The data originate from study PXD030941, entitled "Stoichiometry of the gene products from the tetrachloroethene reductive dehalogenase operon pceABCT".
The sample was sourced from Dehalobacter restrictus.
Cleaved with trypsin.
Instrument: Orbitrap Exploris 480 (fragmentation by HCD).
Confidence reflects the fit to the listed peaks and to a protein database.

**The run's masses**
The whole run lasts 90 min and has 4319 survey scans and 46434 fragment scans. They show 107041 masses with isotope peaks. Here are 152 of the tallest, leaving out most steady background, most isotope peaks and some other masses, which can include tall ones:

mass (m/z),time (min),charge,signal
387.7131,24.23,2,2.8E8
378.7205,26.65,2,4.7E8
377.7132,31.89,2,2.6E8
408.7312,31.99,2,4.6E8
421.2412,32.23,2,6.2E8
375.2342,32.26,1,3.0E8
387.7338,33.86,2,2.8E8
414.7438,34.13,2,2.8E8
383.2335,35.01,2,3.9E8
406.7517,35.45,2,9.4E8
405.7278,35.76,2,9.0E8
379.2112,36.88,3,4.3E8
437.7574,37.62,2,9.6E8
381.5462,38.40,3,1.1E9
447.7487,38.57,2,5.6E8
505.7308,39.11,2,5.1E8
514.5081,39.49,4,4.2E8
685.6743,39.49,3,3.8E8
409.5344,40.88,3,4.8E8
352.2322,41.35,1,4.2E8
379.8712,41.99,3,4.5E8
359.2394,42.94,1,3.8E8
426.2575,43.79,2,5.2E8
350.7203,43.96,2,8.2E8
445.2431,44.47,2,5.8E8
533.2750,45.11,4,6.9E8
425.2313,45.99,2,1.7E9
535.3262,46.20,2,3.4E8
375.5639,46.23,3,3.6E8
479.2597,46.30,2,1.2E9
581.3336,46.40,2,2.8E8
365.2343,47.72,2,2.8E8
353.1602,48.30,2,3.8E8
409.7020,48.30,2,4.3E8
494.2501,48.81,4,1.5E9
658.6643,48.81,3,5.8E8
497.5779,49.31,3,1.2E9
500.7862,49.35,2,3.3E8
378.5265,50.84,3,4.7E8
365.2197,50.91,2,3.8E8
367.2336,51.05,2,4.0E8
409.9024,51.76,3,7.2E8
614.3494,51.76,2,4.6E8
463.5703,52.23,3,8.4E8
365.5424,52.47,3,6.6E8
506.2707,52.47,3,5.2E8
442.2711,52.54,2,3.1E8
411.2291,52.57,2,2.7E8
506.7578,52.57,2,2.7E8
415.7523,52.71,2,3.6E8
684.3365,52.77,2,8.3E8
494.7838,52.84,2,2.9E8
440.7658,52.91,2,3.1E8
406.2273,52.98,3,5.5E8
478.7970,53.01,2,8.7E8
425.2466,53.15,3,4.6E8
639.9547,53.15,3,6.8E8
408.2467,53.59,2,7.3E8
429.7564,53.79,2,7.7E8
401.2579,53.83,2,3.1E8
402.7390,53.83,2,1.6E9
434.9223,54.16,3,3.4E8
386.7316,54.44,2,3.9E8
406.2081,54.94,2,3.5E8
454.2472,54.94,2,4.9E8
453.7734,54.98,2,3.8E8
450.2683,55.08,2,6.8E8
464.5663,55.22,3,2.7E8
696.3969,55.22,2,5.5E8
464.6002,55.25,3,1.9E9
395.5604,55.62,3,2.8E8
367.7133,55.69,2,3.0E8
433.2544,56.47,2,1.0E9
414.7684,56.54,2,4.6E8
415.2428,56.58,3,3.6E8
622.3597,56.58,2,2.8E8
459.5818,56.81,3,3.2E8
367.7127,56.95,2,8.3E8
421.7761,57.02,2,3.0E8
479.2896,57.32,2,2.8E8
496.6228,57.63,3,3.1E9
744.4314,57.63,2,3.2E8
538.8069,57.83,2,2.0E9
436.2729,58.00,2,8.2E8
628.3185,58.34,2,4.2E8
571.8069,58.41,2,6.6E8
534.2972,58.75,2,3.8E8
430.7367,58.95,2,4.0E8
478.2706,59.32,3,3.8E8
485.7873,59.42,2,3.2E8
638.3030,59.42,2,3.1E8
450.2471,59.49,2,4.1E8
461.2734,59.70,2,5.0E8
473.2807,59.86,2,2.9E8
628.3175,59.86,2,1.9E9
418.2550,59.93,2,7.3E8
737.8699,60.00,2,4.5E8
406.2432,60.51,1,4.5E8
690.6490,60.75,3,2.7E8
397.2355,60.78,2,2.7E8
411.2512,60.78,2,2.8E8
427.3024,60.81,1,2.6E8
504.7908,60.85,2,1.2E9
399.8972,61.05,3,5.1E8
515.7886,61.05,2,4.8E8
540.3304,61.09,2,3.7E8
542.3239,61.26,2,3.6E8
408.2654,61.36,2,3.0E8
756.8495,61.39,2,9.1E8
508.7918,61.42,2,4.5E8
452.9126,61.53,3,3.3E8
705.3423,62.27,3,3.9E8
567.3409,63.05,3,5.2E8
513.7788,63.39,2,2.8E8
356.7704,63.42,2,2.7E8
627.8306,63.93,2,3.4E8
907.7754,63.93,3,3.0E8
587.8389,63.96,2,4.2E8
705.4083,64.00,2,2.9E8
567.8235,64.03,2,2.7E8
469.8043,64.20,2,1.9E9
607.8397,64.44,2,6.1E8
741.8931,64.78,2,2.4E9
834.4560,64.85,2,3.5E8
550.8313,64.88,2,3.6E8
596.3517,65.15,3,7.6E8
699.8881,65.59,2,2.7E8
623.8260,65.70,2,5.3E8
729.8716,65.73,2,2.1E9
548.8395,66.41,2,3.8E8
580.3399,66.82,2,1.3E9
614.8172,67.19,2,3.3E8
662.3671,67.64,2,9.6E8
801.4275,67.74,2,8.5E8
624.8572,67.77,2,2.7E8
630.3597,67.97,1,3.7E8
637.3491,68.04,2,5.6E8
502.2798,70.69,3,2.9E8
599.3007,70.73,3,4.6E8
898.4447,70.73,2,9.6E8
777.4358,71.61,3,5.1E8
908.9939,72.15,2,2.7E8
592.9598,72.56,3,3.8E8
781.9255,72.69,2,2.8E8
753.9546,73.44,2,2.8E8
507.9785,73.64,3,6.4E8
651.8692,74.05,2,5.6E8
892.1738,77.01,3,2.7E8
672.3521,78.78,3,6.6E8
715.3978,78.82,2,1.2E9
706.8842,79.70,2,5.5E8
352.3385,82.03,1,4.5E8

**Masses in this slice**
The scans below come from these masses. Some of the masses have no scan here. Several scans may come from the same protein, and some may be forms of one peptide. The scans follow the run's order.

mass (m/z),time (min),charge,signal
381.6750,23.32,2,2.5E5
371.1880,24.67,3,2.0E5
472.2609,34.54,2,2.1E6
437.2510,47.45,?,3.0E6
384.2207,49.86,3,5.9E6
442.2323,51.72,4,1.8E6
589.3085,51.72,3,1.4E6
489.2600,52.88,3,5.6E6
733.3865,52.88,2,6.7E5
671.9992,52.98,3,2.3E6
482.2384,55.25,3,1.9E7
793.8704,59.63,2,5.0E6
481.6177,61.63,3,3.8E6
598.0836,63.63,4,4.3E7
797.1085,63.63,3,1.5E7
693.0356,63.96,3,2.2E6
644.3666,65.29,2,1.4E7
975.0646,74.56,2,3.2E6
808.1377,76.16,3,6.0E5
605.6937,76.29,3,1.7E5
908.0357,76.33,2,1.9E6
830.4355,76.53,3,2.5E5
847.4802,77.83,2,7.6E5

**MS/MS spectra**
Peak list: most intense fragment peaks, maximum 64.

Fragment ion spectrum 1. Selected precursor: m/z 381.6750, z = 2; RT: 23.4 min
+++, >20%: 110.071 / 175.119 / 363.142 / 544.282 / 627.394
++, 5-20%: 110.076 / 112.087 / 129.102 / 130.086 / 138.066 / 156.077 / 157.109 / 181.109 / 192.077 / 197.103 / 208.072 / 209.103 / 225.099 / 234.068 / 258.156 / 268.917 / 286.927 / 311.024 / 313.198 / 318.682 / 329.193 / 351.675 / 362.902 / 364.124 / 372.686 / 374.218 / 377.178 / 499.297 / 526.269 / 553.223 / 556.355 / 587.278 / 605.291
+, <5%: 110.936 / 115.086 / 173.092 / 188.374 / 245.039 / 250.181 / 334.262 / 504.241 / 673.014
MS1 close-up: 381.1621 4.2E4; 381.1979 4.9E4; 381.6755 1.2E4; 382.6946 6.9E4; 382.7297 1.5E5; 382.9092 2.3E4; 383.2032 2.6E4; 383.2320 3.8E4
Assignment: unidentified

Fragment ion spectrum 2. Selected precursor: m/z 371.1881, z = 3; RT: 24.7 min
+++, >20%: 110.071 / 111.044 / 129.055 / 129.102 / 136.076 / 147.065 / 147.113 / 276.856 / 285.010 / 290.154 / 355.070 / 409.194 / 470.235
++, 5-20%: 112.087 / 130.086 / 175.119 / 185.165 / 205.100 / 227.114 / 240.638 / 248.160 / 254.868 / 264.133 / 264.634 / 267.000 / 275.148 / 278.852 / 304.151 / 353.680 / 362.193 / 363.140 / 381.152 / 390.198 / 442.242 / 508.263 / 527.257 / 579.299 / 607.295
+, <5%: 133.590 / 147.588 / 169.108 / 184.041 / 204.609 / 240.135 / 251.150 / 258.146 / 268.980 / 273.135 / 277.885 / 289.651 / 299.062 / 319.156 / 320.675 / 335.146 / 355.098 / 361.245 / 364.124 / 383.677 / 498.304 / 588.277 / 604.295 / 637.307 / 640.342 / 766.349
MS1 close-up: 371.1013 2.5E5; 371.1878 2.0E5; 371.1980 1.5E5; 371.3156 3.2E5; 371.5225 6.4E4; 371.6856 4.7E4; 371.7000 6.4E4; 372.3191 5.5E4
Assignment: no confident match

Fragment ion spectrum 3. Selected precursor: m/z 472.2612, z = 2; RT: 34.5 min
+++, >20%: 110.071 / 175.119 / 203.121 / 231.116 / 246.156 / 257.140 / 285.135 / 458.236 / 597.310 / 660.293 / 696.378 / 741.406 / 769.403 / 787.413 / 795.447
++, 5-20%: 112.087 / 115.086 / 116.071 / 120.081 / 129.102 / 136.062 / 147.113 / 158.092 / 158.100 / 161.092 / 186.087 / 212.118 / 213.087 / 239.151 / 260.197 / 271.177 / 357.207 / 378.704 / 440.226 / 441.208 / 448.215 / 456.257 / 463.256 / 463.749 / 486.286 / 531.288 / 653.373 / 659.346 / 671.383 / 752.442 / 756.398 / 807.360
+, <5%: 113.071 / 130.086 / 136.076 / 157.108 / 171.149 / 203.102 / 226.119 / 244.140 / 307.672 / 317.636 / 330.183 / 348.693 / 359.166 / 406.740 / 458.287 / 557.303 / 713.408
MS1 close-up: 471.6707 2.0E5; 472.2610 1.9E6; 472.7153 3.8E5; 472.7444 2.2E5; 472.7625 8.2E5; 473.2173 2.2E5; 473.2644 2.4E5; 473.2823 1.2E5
Assignment: MVVRPGER [high, 99%]
Source protein: Deoxyuridine 5'-triphosphate nucleotidohydrolase (dut, A0A857DH53)
Explained peaks: immonium R-NH3 = 112.087, y1-H2O = 157.108, y1-NH3 = 158.092, y1 = 175.119, a2 = 203.121, b2 = 231.116, y5^2 = 307.672, b3 = 330.183, y6-NH3^2 = 348.693, y6^2 = 357.207, y7^2 = 406.740, y4-H2O = 440.226, y4-NH3 = 441.208, y4 = 458.236, a4 = 458.287, p-H2O^2 = 463.256, p-NH3^2 = 463.749, b4 = 486.286, y5-NH3 = 597.310, y6-NH3 = 696.378, y6 = 713.408, a7 = 741.406, b7 = 769.403, y7-NH3 = 795.447

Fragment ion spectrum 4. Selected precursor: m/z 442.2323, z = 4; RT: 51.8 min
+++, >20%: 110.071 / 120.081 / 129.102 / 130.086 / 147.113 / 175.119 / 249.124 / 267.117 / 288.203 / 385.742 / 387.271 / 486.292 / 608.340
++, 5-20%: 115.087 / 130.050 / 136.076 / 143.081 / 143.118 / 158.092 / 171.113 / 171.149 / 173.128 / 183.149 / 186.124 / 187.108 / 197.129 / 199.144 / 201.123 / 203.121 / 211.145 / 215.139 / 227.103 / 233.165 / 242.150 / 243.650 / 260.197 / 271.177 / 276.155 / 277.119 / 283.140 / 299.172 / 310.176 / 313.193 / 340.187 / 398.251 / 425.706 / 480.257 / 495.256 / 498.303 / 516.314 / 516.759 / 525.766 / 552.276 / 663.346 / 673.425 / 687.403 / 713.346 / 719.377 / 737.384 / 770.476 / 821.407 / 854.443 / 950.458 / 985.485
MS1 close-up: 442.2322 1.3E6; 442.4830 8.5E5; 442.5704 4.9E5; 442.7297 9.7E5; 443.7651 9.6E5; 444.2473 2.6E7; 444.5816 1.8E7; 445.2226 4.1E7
Assignment: DGKPSVEHLSAEEVLR [fairly high, 90%]
Source protein: 4Fe-4S ferredoxin-type domain-containing protein (GQ588_06375, A0A857DHB8)
Explained peaks: immonium H = 110.071, y1-NH3 = 158.092, y1 = 175.119, y2-NH3 = 271.177, b3-H2O = 283.140, y2 = 288.203, y3 = 387.271, b8^2 = 425.706, y4-H2O = 498.303, y4 = 516.314, b10-H2O^2 = 516.759, b10^2 = 525.766, b11-H2O^2 = 552.276, int(PSVEHL) = 663.346, b7 = 713.346

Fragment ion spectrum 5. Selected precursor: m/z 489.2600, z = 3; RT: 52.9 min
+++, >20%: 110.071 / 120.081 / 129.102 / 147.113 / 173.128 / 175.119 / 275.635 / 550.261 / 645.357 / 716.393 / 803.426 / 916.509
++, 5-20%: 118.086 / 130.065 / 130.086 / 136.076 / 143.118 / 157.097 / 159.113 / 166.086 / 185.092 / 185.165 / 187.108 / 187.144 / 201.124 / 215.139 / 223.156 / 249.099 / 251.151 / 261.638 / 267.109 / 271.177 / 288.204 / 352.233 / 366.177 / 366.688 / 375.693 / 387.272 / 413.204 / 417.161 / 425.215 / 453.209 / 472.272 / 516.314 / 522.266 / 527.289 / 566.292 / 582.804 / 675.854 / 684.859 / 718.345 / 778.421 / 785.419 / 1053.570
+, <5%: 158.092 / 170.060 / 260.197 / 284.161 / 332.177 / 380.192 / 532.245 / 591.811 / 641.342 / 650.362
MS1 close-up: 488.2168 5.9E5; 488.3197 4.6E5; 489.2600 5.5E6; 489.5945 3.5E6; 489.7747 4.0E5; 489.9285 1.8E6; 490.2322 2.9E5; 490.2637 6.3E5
Compared with scan 4, this peptide measures about 300.14 Da lighter. Shared peaks include scan 4's y1, y2, y3 and y4. Shifted by that mass, divided by the ion's charge: that scan's b7 to 413.204 (b4 here), b8^2 to 275.635 (b5^2 here), b10^2 to 375.693 (b7^2 here).
Assignment: PSVEHLSAEEVLR [high, 99%]
Source protein: 4Fe-4S ferredoxin-type domain-containing protein (GQ588_06375, A0A857DHB8)
Explained peaks: immonium H = 110.071, a2 = 157.097, y1-NH3 = 158.092, int(SV-CO) = 159.113, int(LS-CO) = 173.128, y1 = 175.119, b2 = 185.092, int(SV) = 187.108, int(LS) = 201.124, int(HL-CO) = 223.156, int(EH-H2O) = 249.099, int(HL) = 251.151, int(EH) = 267.109, y2-NH3 = 271.177, b5^2 = 275.635, b3 = 284.161, y2 = 288.204, b6^2 = 332.177, int(VEH) = 366.177, b7-H2O^2 = 366.688, b7^2 = 375.693, int(EHL) = 380.192, y3 = 387.272, b4 = 413.204, int(SAEE) = 417.161, int(SVEH) = 453.209, y4 = 516.314, a5 = 522.266, y9^2 = 527.289, b5 = 550.261, y10-H2O^2 = 582.804, y10^2 = 591.811, y11^2 = 641.342, y5 = 645.357, y12-H2O^2 = 675.854, y12^2 = 684.859, y6 = 716.393, y7-H2O = 785.419, y7 = 803.426, y8 = 916.509, y9 = 1053.570

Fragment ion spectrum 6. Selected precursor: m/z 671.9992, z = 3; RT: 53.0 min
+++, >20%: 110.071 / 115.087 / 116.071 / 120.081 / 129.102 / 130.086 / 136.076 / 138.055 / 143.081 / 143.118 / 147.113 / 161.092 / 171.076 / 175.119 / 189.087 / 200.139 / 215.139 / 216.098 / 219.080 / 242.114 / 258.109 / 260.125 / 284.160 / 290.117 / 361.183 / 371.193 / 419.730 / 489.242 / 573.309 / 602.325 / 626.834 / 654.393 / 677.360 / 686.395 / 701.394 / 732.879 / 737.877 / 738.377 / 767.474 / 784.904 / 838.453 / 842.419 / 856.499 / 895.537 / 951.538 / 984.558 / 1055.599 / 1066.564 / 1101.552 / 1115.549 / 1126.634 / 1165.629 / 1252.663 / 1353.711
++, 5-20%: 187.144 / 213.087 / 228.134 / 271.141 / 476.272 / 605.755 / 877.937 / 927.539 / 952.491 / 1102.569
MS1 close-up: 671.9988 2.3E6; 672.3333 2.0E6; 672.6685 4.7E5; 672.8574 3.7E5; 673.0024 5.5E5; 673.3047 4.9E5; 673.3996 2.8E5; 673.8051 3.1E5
Assignment: STAADSQTSVDIHVLQGER [high, 99%]
Explained peaks: immonium H = 110.071, int(AA-CO) = 115.087, int(AA) = 143.081, a2 = 161.092, b2-H2O = 171.076, y1 = 175.119, b2 = 189.087, int(SQ) = 216.098, b3-H2O = 242.114, int(AAD) = 258.109, b3 = 260.125, y3 = 361.183, y7^2 = 419.730, y8^2 = 476.272, y4 = 489.242, y5 = 602.325, y11^2 = 626.834, y12^2 = 677.360, y6 = 701.394, y13-NH3^2 = 732.879, y14^2 = 784.904, y7 = 838.453, y15^2 = 842.419, y16^2 = 877.937, y8 = 951.538, y9 = 1066.564, y10 = 1165.629, y11 = 1252.663, y12 = 1353.711

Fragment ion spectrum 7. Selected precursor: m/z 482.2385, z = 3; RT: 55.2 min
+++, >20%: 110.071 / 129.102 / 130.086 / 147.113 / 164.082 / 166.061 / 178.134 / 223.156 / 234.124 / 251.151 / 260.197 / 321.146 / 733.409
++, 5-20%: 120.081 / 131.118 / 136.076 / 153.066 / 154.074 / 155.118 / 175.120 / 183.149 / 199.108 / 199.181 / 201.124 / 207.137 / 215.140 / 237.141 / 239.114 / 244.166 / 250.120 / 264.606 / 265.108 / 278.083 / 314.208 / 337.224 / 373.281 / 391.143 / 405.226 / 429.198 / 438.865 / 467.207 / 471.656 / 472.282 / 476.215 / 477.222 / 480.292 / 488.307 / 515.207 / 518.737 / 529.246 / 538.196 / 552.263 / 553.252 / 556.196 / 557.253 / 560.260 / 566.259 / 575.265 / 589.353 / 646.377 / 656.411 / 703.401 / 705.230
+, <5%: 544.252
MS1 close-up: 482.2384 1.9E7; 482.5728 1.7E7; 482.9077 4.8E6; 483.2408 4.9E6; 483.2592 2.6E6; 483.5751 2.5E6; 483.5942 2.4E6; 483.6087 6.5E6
Assignment: unassigned

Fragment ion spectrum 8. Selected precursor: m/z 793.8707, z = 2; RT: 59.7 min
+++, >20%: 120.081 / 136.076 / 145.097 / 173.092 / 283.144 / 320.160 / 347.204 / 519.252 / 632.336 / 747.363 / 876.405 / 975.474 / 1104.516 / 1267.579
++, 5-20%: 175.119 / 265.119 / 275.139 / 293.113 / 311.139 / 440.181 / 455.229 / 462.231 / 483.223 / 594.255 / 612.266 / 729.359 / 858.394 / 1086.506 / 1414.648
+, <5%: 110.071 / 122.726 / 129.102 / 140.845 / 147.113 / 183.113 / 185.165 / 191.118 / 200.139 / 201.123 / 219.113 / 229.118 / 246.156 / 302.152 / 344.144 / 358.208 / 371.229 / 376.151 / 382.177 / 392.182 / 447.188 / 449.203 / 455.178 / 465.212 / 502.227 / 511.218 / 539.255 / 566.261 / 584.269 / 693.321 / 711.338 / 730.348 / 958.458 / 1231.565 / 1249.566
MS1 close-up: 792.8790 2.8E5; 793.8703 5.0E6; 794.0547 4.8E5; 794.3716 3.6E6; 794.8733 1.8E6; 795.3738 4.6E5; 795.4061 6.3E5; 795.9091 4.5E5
Assignment: TAFYEVEDLGDTAR [high, 99%]
Source protein: Deoxyuridine 5'-triphosphate nucleotidohydrolase (dut, A0A857DH53)
Explained peaks: immonium F = 120.081, immonium Y = 136.076, a2 = 145.097, b2 = 173.092, y1 = 175.119, int(AF-CO) = 191.118, int(EV-CO) = 201.123, int(AF) = 219.113, int(EV) = 229.118, y2 = 246.156, int(YE-CO) = 265.119, int(FY-CO) = 283.144, int(YE) = 293.113, b3-H2O = 302.152, int(FY) = 311.139, b3 = 320.160, int(VED) = 344.144, y3 = 347.204, int(AFY) = 382.177, int(YEV) = 392.182, int(FYE) = 440.181, a4 = 455.229, y4 = 462.231, b4-H2O = 465.212, b4 = 483.223, y5-NH3 = 502.227, int(AFYE) = 511.218, y5 = 519.252, a5 = 584.269, b5-H2O = 594.255, b5 = 612.266, y6 = 632.336, b6-H2O = 693.321, b6 = 711.338, y7-H2O = 729.359, y7 = 747.363, y8-H2O = 858.394, y8 = 876.405, y9 = 975.474, y10-H2O = 1086.506, y10 = 1104.516, y11-H2O = 1249.566, y11 = 1267.579, y12 = 1414.648

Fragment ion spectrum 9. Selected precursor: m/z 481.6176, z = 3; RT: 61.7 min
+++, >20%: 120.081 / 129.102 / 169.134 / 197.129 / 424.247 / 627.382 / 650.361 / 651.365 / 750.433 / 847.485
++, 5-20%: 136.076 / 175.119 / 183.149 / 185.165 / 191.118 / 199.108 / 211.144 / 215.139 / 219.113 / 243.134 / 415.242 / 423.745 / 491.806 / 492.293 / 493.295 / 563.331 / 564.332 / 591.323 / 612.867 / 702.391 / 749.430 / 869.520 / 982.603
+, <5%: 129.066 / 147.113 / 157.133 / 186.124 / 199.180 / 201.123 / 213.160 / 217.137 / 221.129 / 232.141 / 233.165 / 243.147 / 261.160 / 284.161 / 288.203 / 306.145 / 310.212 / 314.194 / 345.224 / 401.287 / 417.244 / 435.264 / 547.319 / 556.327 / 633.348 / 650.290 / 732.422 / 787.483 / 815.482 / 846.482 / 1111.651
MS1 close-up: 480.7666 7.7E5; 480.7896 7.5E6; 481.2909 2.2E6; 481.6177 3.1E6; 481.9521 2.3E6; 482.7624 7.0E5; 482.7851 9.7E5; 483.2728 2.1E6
Assignment: AFLEIGGKPLLER [high, 99%]
Source protein: Probable molybdenum cofactor guanylyltransferase (mobA, A0A857DMH9)
Explained peaks: immonium F = 120.081, y1 = 175.119, a2 = 191.118, b2 = 219.113, y5^2 = 314.194, y3 = 417.244, y8^2 = 435.264, y9^2 = 491.806, y10-H2O^2 = 547.319, y10^2 = 556.327, y11^2 = 612.867, y5 = 627.382, y8 = 869.520, y9 = 982.603, y10 = 1111.651
Probably mixed in: LPVSAFLGR [z=2] - b2 = 211.144, y2 = 232.141, b3 = 310.212, y3 = 345.224, y4 = 492.293, y5 = 563.331, y6 = 650.361, y7 = 749.430, y8 = 846.482

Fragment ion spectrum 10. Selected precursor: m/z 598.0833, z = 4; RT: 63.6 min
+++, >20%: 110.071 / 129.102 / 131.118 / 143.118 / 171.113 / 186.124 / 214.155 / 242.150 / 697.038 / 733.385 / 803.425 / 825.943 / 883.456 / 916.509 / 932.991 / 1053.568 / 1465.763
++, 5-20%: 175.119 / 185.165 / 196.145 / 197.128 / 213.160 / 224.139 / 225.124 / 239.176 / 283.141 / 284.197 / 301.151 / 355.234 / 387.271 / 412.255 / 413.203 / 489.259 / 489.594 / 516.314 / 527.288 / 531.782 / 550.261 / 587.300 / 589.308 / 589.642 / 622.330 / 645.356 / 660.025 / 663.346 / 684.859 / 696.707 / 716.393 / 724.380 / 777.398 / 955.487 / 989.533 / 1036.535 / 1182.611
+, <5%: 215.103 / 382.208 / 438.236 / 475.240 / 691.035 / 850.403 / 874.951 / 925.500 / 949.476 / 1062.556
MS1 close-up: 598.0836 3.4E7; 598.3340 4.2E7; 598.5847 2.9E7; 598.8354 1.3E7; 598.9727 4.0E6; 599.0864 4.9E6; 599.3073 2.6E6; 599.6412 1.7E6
Compared with scan 4, the neutral mass is about 623.40 Da heavier. The peaks in common include scan 4's y1, y3 and y4.
Assignment: GLLQIVDGKPSVEHLSAEEVLR [high, 99%]
Source protein: 4Fe-4S ferredoxin-type domain-containing protein (GQ588_06375, A0A857DHB8)
Explained peaks: immonium H = 110.071, a2 = 143.118, b2 = 171.113, y1 = 175.119, int(IV-CO) = 185.165, int(GK) = 186.124, int(IV) = 213.160, int(LQ-CO) = 214.155, int(VD) = 215.103, int(LQ) = 242.150, b3 = 284.197, int(DGK) = 301.151, int(LLQ) = 355.234, y3 = 387.271, b4 = 412.255, int(PSVE) = 413.203, y13^3 = 489.259, y13^3 iso1 = 489.594, y4 = 516.314, y9^2 = 527.288, int(PSVEH) = 550.261, y16^3 = 589.308, y16^3 iso1 = 589.642, y17^3 = 622.330, y5 = 645.356, y18^3 = 660.025, int(PSVEHL) = 663.346, y12^2 = 684.859, y6 = 716.393, y13-H2O^2 = 724.380, y13^2 = 733.385, y7 = 803.425, y15^2 = 825.943, y16-NH3^2 = 874.951, y16^2 = 883.456, y8 = 916.509, y17^2 = 932.991, y18^2 = 989.533, y9-NH3 = 1036.535, y9 = 1053.568, y10 = 1182.611, y13 = 1465.763

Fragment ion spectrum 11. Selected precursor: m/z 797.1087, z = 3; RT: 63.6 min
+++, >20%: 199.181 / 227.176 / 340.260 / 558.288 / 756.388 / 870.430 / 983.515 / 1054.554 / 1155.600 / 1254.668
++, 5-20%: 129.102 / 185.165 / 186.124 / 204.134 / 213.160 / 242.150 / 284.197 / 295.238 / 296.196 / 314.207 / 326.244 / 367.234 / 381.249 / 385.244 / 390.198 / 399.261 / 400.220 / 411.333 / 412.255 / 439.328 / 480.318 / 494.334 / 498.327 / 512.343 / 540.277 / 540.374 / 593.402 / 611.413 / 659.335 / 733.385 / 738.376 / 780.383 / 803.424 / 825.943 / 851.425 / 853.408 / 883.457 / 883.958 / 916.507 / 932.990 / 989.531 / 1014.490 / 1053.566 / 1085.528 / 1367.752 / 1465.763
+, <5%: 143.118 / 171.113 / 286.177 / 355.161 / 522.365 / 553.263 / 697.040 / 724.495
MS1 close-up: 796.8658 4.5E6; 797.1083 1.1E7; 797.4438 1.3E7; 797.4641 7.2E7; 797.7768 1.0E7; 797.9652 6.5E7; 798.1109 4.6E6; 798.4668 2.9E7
The same neutral mass as scan 10, in a different charge state and at about the same time. Shared peaks include scan 10's y8, y9, y13, y13^2, y15^2, y16^2, y17^2 and y18^2.
Assignment: GLLQIVDGKPSVEHLSAEEVLR [fairly high, 90%]
Source protein: 4Fe-4S ferredoxin-type domain-containing protein (GQ588_06375, A0A857DHB8)
Explained peaks: a2 = 143.118, b2 = 171.113, b3 = 284.197, b4 = 412.255, y13^2 = 733.385, y7 = 803.424, y15^2 = 825.943, y16^2 = 883.457, y16^2 iso1 = 883.958, y8 = 916.507, y17^2 = 932.990, y18^2 = 989.531, y9 = 1053.566, y13 = 1465.763
Probably mixed in: LILVTAINPTPAGEGK [z=2] - y2 = 204.134, b2 = 227.176, b3 = 340.260, y4 = 390.198, b4 = 439.328, b5 = 540.374, y6 = 558.288, b6 = 611.413, y7 = 659.335, b7 = 724.495, y8 = 756.388, y9 = 870.430, y10 = 983.515, y11 = 1054.554, y12 = 1155.600, y13 = 1254.668, y14 = 1367.752

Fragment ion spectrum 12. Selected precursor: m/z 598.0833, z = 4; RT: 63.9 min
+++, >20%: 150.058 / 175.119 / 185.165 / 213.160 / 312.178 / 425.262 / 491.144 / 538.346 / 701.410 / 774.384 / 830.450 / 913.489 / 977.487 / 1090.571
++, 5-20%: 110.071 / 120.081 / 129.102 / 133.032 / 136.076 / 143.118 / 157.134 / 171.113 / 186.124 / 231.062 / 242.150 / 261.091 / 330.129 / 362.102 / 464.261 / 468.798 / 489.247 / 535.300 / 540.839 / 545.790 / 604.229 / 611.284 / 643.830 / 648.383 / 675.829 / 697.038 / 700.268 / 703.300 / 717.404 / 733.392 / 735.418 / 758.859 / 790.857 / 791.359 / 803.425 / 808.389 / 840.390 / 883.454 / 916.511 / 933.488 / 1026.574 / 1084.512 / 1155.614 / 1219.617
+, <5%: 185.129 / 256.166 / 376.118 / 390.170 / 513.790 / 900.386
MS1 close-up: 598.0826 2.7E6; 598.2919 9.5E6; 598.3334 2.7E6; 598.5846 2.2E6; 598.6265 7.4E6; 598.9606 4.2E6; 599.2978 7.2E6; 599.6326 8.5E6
Same precursor as scan 10 and at about the same time. The peaks in common include that scan's b2, y1, y7, y8, y13^2 and y16^2.
Assignment: GLLQIVDGKPSVEHLSAEEVLR [fairly high, 90%]
Source protein: 4Fe-4S ferredoxin-type domain-containing protein (GQ588_06375, A0A857DHB8)
Explained peaks: immonium H = 110.071, a2 = 143.118, b2 = 171.113, y1 = 175.119, y13^2 = 733.392, y7 = 803.425, y16^2 = 883.454, y8 = 916.511
Probably mixed in: IVDDMELM[+15.9949]EYLIHR [z=3] - b2 = 213.160, y2 = 312.178, y3 = 425.262, y4 = 538.346, y5 = 701.410, b6 = 703.300, y6 = 830.450, y7 = 977.487, y8 = 1090.571, y9 = 1219.617

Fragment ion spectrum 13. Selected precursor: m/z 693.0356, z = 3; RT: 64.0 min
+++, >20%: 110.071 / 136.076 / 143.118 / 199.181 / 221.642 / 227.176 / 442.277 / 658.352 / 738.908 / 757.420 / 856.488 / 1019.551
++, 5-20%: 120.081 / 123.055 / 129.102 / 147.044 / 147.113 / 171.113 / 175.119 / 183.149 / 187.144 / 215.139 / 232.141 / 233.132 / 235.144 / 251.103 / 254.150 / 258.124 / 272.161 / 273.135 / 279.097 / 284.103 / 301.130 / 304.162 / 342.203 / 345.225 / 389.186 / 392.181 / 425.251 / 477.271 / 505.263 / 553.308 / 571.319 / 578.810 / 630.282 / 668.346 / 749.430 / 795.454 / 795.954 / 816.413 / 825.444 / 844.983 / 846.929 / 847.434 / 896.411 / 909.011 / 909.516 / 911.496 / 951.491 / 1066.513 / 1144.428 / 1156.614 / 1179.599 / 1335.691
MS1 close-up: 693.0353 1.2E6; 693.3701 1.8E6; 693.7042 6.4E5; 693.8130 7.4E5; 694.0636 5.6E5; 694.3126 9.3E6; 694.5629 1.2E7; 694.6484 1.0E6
Assignment: GLTLSNGVGVIDSDFRGEIK [fairly high, 90%]
Source protein: Deoxyuridine 5'-triphosphate nucleotidohydrolase (dut, A0A857DH53)
Explained peaks: immonium F = 120.081, y1-H2O = 129.102, a2 = 143.118, y1 = 147.113, b2 = 171.113, b3-H2O = 254.150, b3 = 272.161, y12^2 = 668.346, y6 = 749.430, b16^2 = 816.413, y16^2 = 846.929, y7-NH3 = 847.434, y8 = 951.491, y9 = 1066.513, y10 = 1179.599, y12 = 1335.691

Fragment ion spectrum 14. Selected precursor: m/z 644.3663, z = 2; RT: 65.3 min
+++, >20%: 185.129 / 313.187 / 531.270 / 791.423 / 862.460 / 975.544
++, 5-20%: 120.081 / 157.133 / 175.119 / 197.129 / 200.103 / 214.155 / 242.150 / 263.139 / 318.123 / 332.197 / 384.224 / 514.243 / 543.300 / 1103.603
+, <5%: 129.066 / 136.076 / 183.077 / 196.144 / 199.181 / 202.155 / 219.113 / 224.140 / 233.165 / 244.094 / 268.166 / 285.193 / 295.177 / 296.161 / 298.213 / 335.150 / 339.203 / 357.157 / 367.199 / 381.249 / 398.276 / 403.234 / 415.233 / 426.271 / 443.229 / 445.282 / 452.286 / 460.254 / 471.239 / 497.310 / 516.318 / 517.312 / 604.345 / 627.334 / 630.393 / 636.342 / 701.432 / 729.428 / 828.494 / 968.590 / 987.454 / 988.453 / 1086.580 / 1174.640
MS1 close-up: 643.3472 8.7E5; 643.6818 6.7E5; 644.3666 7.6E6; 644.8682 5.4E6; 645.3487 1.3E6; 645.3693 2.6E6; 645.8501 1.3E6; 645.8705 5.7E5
Assignment: IAQIAFIPVC[+57.0215]R [high, 99%]
Source protein: Deoxyuridine 5'-triphosphate nucleotidohydrolase (dut, A0A857DH53)
Explained peaks: immonium F = 120.081, a2 = 157.133, y1 = 175.119, b2 = 185.129, int(PV) = 197.129, int(AQ) = 200.103, int(QI-CO) = 214.155, int(AF) = 219.113, int(QI) = 242.150, a3 = 285.193, b3-H2O = 295.177, b3-NH3 = 296.161, b3 = 313.187, y2-NH3 = 318.123, int(IAF) = 332.197, y2 = 335.150, int(PVC[+57.0215]) = 357.157, int(AQIA) = 384.224, a4 = 398.276, b4 = 426.271, int(IAFI) = 445.282, int(QIAF) = 460.254, b5 = 497.310, y4-NH3 = 514.243, y4 = 531.270, y5-NH3 = 627.334, y6 = 791.423, y7 = 862.460, y8 = 975.544, y9-NH3 = 1086.580, y9 = 1103.603, y10 = 1174.640

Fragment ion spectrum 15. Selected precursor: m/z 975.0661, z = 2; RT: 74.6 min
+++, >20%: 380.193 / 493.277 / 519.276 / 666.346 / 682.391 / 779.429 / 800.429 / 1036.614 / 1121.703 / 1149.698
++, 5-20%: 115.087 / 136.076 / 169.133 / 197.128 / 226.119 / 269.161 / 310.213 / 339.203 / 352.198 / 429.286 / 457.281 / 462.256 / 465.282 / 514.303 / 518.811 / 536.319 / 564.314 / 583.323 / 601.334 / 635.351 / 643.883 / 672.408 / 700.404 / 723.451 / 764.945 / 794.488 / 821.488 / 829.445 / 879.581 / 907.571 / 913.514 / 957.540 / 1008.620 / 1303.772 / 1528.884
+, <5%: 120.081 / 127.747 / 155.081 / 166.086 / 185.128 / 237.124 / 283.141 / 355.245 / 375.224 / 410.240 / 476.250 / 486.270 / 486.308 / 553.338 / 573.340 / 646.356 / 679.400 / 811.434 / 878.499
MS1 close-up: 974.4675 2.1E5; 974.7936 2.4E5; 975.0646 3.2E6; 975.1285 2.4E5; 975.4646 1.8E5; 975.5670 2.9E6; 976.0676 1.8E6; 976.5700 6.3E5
Assignment: VRVPTGIAIELPGPQIAAF [high, 99%]
Source protein: Deoxyuridine 5'-triphosphate nucleotidohydrolase (dut, A0A857DH53)
Explained peaks: immonium F = 120.081, y1 = 166.086, y2 = 237.124, int(GPQ) = 283.141, int(PQI) = 339.203, b3 = 355.245, int(PGPQ) = 380.193, int(PQIA) = 410.240, int(PGPQI) = 493.277, b10^2 = 518.811, b5-NH3 = 536.319, int(PGPQIA) = 564.314, b13-NH3^2 = 643.883, y6 = 646.356, b7 = 723.451, b15^2 = 764.945, b8 = 794.488, y8 = 800.429, b16^2 = 821.488, a9 = 879.581, b9 = 907.571, y9 = 913.514, a10 = 1008.620, b10 = 1036.614, a11 = 1121.703, b11 = 1149.698, b13 = 1303.772, b15 = 1528.884

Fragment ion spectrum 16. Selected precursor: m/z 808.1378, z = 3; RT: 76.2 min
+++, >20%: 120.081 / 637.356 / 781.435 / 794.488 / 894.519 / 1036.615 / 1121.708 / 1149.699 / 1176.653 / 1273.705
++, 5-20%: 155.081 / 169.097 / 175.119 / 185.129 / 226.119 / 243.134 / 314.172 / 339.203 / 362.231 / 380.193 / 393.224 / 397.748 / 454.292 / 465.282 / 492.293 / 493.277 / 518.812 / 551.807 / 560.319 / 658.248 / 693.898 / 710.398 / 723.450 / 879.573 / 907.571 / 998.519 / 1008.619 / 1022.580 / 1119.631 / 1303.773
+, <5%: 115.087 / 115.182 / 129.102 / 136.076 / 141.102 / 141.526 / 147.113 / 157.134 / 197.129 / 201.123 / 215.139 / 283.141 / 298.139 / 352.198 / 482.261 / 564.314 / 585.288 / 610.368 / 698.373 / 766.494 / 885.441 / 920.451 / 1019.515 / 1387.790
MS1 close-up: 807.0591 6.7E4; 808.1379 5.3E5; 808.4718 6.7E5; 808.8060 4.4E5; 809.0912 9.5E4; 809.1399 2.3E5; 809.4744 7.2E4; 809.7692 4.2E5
Compared with scan 15, this peptide measures about 473.27 Da heavier. Shared peaks include scan 15's b7, b8, b9, b10, b10^2, b11 and b13. Shifted by that mass: scan 15's y2 to 710.398 (y6 here), y6 to 1119.631 (y10 here), y8 to 1273.705 (y12 here).
Assignment: VRVPTGIAIELPGPQIAAFVFAR [high, 99%]
Source protein: Deoxyuridine 5'-triphosphate nucleotidohydrolase (dut, A0A857DH53)
Explained peaks: b2-NH3^2 = 120.081, int(PG) = 155.081, int(IA-CO) = 157.134, y1 = 175.119, int(IA) = 185.129, int(VP) = 197.129, int(IE-CO) = 215.139, int(PQ) = 226.119, int(IE) = 243.134, int(GPQ) = 283.141, int(AIE) = 314.172, int(PQI) = 339.203, b7^2 = 362.231, int(PGPQ) = 380.193, y3 = 393.224, b8^2 = 397.748, b9^2 = 454.292, y4 = 492.293, int(PGPQI) = 493.277, b10^2 = 518.812, y10-NH3^2 = 551.807, y10^2 = 560.319, int(PGPQIA) = 564.314, b6 = 610.368, y12^2 = 637.356, y13^2 = 693.898, y6 = 710.398, b7 = 723.450, a8 = 766.494, y7 = 781.435, b8 = 794.488, a9 = 879.573, y8 = 894.519, b9 = 907.571, a10 = 1008.619, y9 = 1022.580, b10 = 1036.615, y10 = 1119.631, a11 = 1121.708, b11 = 1149.699, y11 = 1176.653, y12 = 1273.705, b13 = 1303.773

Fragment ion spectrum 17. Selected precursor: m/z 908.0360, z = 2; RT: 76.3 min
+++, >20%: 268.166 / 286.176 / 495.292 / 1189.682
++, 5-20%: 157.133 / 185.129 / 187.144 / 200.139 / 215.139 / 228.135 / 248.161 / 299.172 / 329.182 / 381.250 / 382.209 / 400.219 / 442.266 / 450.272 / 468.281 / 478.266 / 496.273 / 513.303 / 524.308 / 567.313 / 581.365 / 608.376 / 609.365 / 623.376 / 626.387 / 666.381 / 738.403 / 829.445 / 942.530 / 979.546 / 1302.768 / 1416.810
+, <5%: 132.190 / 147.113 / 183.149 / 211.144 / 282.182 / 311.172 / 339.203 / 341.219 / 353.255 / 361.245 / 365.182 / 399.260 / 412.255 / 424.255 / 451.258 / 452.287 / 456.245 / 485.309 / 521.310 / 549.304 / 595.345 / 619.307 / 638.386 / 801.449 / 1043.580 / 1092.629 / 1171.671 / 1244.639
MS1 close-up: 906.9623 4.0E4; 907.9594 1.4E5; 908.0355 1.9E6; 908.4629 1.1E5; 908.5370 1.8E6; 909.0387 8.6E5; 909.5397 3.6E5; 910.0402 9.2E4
Assignment: ALTINIPIAGLDVYLTK [high, 99%]
Source protein: 4Fe-4S ferredoxin-type domain-containing protein (GQ588_06375, A0A857DHB8)
Explained peaks: y1 = 147.113, a2 = 157.133, int(IP-CO) = 183.149, b2 = 185.129, int(LT-CO) = 187.144, int(IN-CO) = 200.139, int(IP) = 211.144, int(LT) = 215.139, int(IN) = 228.135, y2 = 248.161, b3-H2O = 268.166, int(PIA) = 282.182, b3 = 286.176, int(TIN-H2O) = 311.172, int(TIN) = 329.182, int(PIAG) = 339.203, int(INI) = 341.219, y3 = 361.245, b4-H2O = 381.250, b4 = 399.260, int(LTIN) = 442.266, int(PIAGL) = 452.287, a5 = 485.309, b5-H2O = 495.292, b5-NH3 = 496.273, b5 = 513.303, y4 = 524.308, int(PIAGLD) = 567.313, y11^2 = 595.345, b6-H2O = 608.376, b6-NH3 = 609.365, y5 = 623.376, b6 = 626.387, y6 = 738.403, y9 = 979.546, y10 = 1092.629, y11-H2O = 1171.671, y11 = 1189.682, y12 = 1302.768, y13 = 1416.810

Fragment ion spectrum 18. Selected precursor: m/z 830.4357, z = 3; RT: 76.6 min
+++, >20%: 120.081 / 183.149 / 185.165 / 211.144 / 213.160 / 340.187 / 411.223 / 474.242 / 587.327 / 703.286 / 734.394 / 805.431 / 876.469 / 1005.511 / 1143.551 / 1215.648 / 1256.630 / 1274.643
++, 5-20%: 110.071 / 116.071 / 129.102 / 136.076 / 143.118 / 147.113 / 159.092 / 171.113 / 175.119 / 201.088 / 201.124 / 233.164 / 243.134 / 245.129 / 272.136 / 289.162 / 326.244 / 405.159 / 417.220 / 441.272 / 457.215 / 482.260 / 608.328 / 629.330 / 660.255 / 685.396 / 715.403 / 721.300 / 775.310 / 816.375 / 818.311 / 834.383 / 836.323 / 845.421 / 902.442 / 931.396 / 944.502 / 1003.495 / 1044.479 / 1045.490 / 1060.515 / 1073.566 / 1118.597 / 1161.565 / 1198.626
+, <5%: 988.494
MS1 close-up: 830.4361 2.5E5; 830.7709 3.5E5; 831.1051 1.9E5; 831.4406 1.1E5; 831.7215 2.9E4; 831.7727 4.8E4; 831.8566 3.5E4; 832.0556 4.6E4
Assignment: VLLDPFC[+57.0215]GTGTIPIEAAFIGQNR [high, 99%]
Source protein: Methyltransferase (GQ588_14490, A0A857DLS7)
Explained peaks: immonium F = 120.081, int(IG-CO) = 143.118, int(IG) = 171.113, y1 = 175.119, int(IP-CO) = 183.149, a2 = 185.165, int(EA) = 201.088, int(IP) = 211.144, b2 = 213.160, int(IE) = 243.134, int(PF) = 245.129, y2-NH3 = 272.136, y2 = 289.162, b3 = 326.244, int(PIE) = 340.187, int(PFC[+57.0215]) = 405.159, int(PIEA) = 411.223, y3 = 417.220, b4 = 441.272, y4-NH3 = 457.215, y4 = 474.242, int(PIEAA) = 482.260, y5 = 587.327, y11^2 = 608.328, int(PIEAAF) = 629.330, b6 = 685.396, y6 = 734.394, y7 = 805.431, b7 = 845.421, y8 = 876.469, b8 = 902.442, y9-NH3 = 988.494, b9 = 1003.495, y9 = 1005.511, b10 = 1060.515, y10 = 1118.597, b11-H2O = 1143.551, b11 = 1161.565, y11-NH3 = 1198.626, y11 = 1215.648, b12-H2O = 1256.630, b12 = 1274.643

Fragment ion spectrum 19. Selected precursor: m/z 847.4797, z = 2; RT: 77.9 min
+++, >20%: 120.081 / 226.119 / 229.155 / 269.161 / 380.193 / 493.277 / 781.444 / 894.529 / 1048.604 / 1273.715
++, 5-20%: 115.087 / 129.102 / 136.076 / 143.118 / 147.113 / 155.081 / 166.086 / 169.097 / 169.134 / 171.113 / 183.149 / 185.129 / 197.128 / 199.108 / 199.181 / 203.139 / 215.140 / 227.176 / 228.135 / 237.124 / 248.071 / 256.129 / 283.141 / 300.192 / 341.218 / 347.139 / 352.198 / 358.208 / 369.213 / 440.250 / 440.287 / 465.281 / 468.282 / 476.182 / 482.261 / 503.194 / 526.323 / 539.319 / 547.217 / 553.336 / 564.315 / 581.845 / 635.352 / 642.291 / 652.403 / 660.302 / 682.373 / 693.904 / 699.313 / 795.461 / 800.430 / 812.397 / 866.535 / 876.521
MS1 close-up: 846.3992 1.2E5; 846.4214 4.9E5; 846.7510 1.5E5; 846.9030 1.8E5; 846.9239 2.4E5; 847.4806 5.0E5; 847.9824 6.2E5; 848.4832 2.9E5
Relative to scan 15, the neutral mass is about 255.17 Da lighter. Recurring here: scan 15's y1, y2 and y8. Moved by the same mass: scan 15's b7 to 468.282 (b5 here), b8 to 539.319 (b6 here), b9 to 652.403 (b7 here), b10 to 781.444 (b8 here), b11 to 894.529 (b9 here).
Assignment: VPTGIAIELPGPQIAAF [high, 99%]
Source protein: Deoxyuridine 5'-triphosphate nucleotidohydrolase (dut, A0A857DH53)
Explained peaks: immonium F = 120.081, y1 = 166.086, a2 = 169.134, b2 = 197.128, y2 = 237.124, int(PTG) = 256.129, int(GPQ) = 283.141, int(PTGI) = 369.213, int(PGPQ) = 380.193, int(PTGIA) = 440.250, a5 = 440.287, b5 = 468.282, int(PGPQI) = 493.277, b6 = 539.319, int(PTGIAI) = 553.336, int(PGPQIA) = 564.315, b7 = 652.403, b8 = 781.444, y8 = 800.430, a9 = 866.535, b9-H2O = 876.521, b9 = 894.529, b11 = 1048.604, b13 = 1273.715

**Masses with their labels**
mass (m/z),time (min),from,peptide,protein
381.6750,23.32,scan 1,unknown,-
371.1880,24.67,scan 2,unknown,-
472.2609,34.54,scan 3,MVVRPGER,dut
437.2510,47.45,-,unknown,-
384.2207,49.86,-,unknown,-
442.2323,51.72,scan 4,DGKPSVEHLSAEEVLR,4Fe-4S ferredoxin-type domain-containing protein (A0A857DHB8)
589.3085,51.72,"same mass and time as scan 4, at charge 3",DGKPSVEHLSAEEVLR,4Fe-4S ferredoxin-type domain-containing protein (A0A857DHB8)
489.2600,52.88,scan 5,PSVEHLSAEEVLR,4Fe-4S ferredoxin-type domain-containing protein (A0A857DHB8)
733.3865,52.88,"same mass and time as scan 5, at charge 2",PSVEHLSAEEVLR,4Fe-4S ferredoxin-type domain-containing protein (A0A857DHB8)
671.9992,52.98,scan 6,STAADSQTSVDIHVLQGER,-
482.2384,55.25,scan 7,unknown,-
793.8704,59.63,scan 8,TAFYEVEDLGDTAR,dut
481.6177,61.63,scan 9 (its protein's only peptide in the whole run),AFLEIGGKPLLER,mobA (rests on one peptide)
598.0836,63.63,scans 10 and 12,GLLQIVDGKPSVEHLSAEEVLR,4Fe-4S ferredoxin-type domain-containing protein (A0A857DHB8)
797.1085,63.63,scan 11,GLLQIVDGKPSVEHLSAEEVLR,4Fe-4S ferredoxin-type domain-containing protein (A0A857DHB8)
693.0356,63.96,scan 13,GLTLSNGVGVIDSDFRGEIK,dut
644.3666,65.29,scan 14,IAQIAFIPVC[+57.0215]R,dut
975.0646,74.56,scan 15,VRVPTGIAIELPGPQIAAF,dut
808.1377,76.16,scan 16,VRVPTGIAIELPGPQIAAFVFAR,dut
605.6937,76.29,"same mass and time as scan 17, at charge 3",ALTINIPIAGLDVYLTK,4Fe-4S ferredoxin-type domain-containing protein (A0A857DHB8)
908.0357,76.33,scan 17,ALTINIPIAGLDVYLTK,4Fe-4S ferredoxin-type domain-containing protein (A0A857DHB8)
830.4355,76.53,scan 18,VLLDPFC[+57.0215]GTGTIPIEAAFIGQNR,Methyltransferase (A0A857DLS7)
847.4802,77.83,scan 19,VPTGIAIELPGPQIAAF,dut

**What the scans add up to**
- Scans 3, 8, 13, 14, 15, 16 and 19: 7 peptides of Deoxyuridine 5'-triphosphate nucleotidohydrolase (dut, A0A857DH53). These scans cover residues 43-73, 81-100 and 119-143 of its 153 residues.
- Scans 4, 5, 10, 11, 12 and 17: 4 peptides of 4Fe-4S ferredoxin-type domain-containing protein (GQ588_06375, A0A857DHB8). These scans cover residues 36-57 and 76-92 of its 96 residues.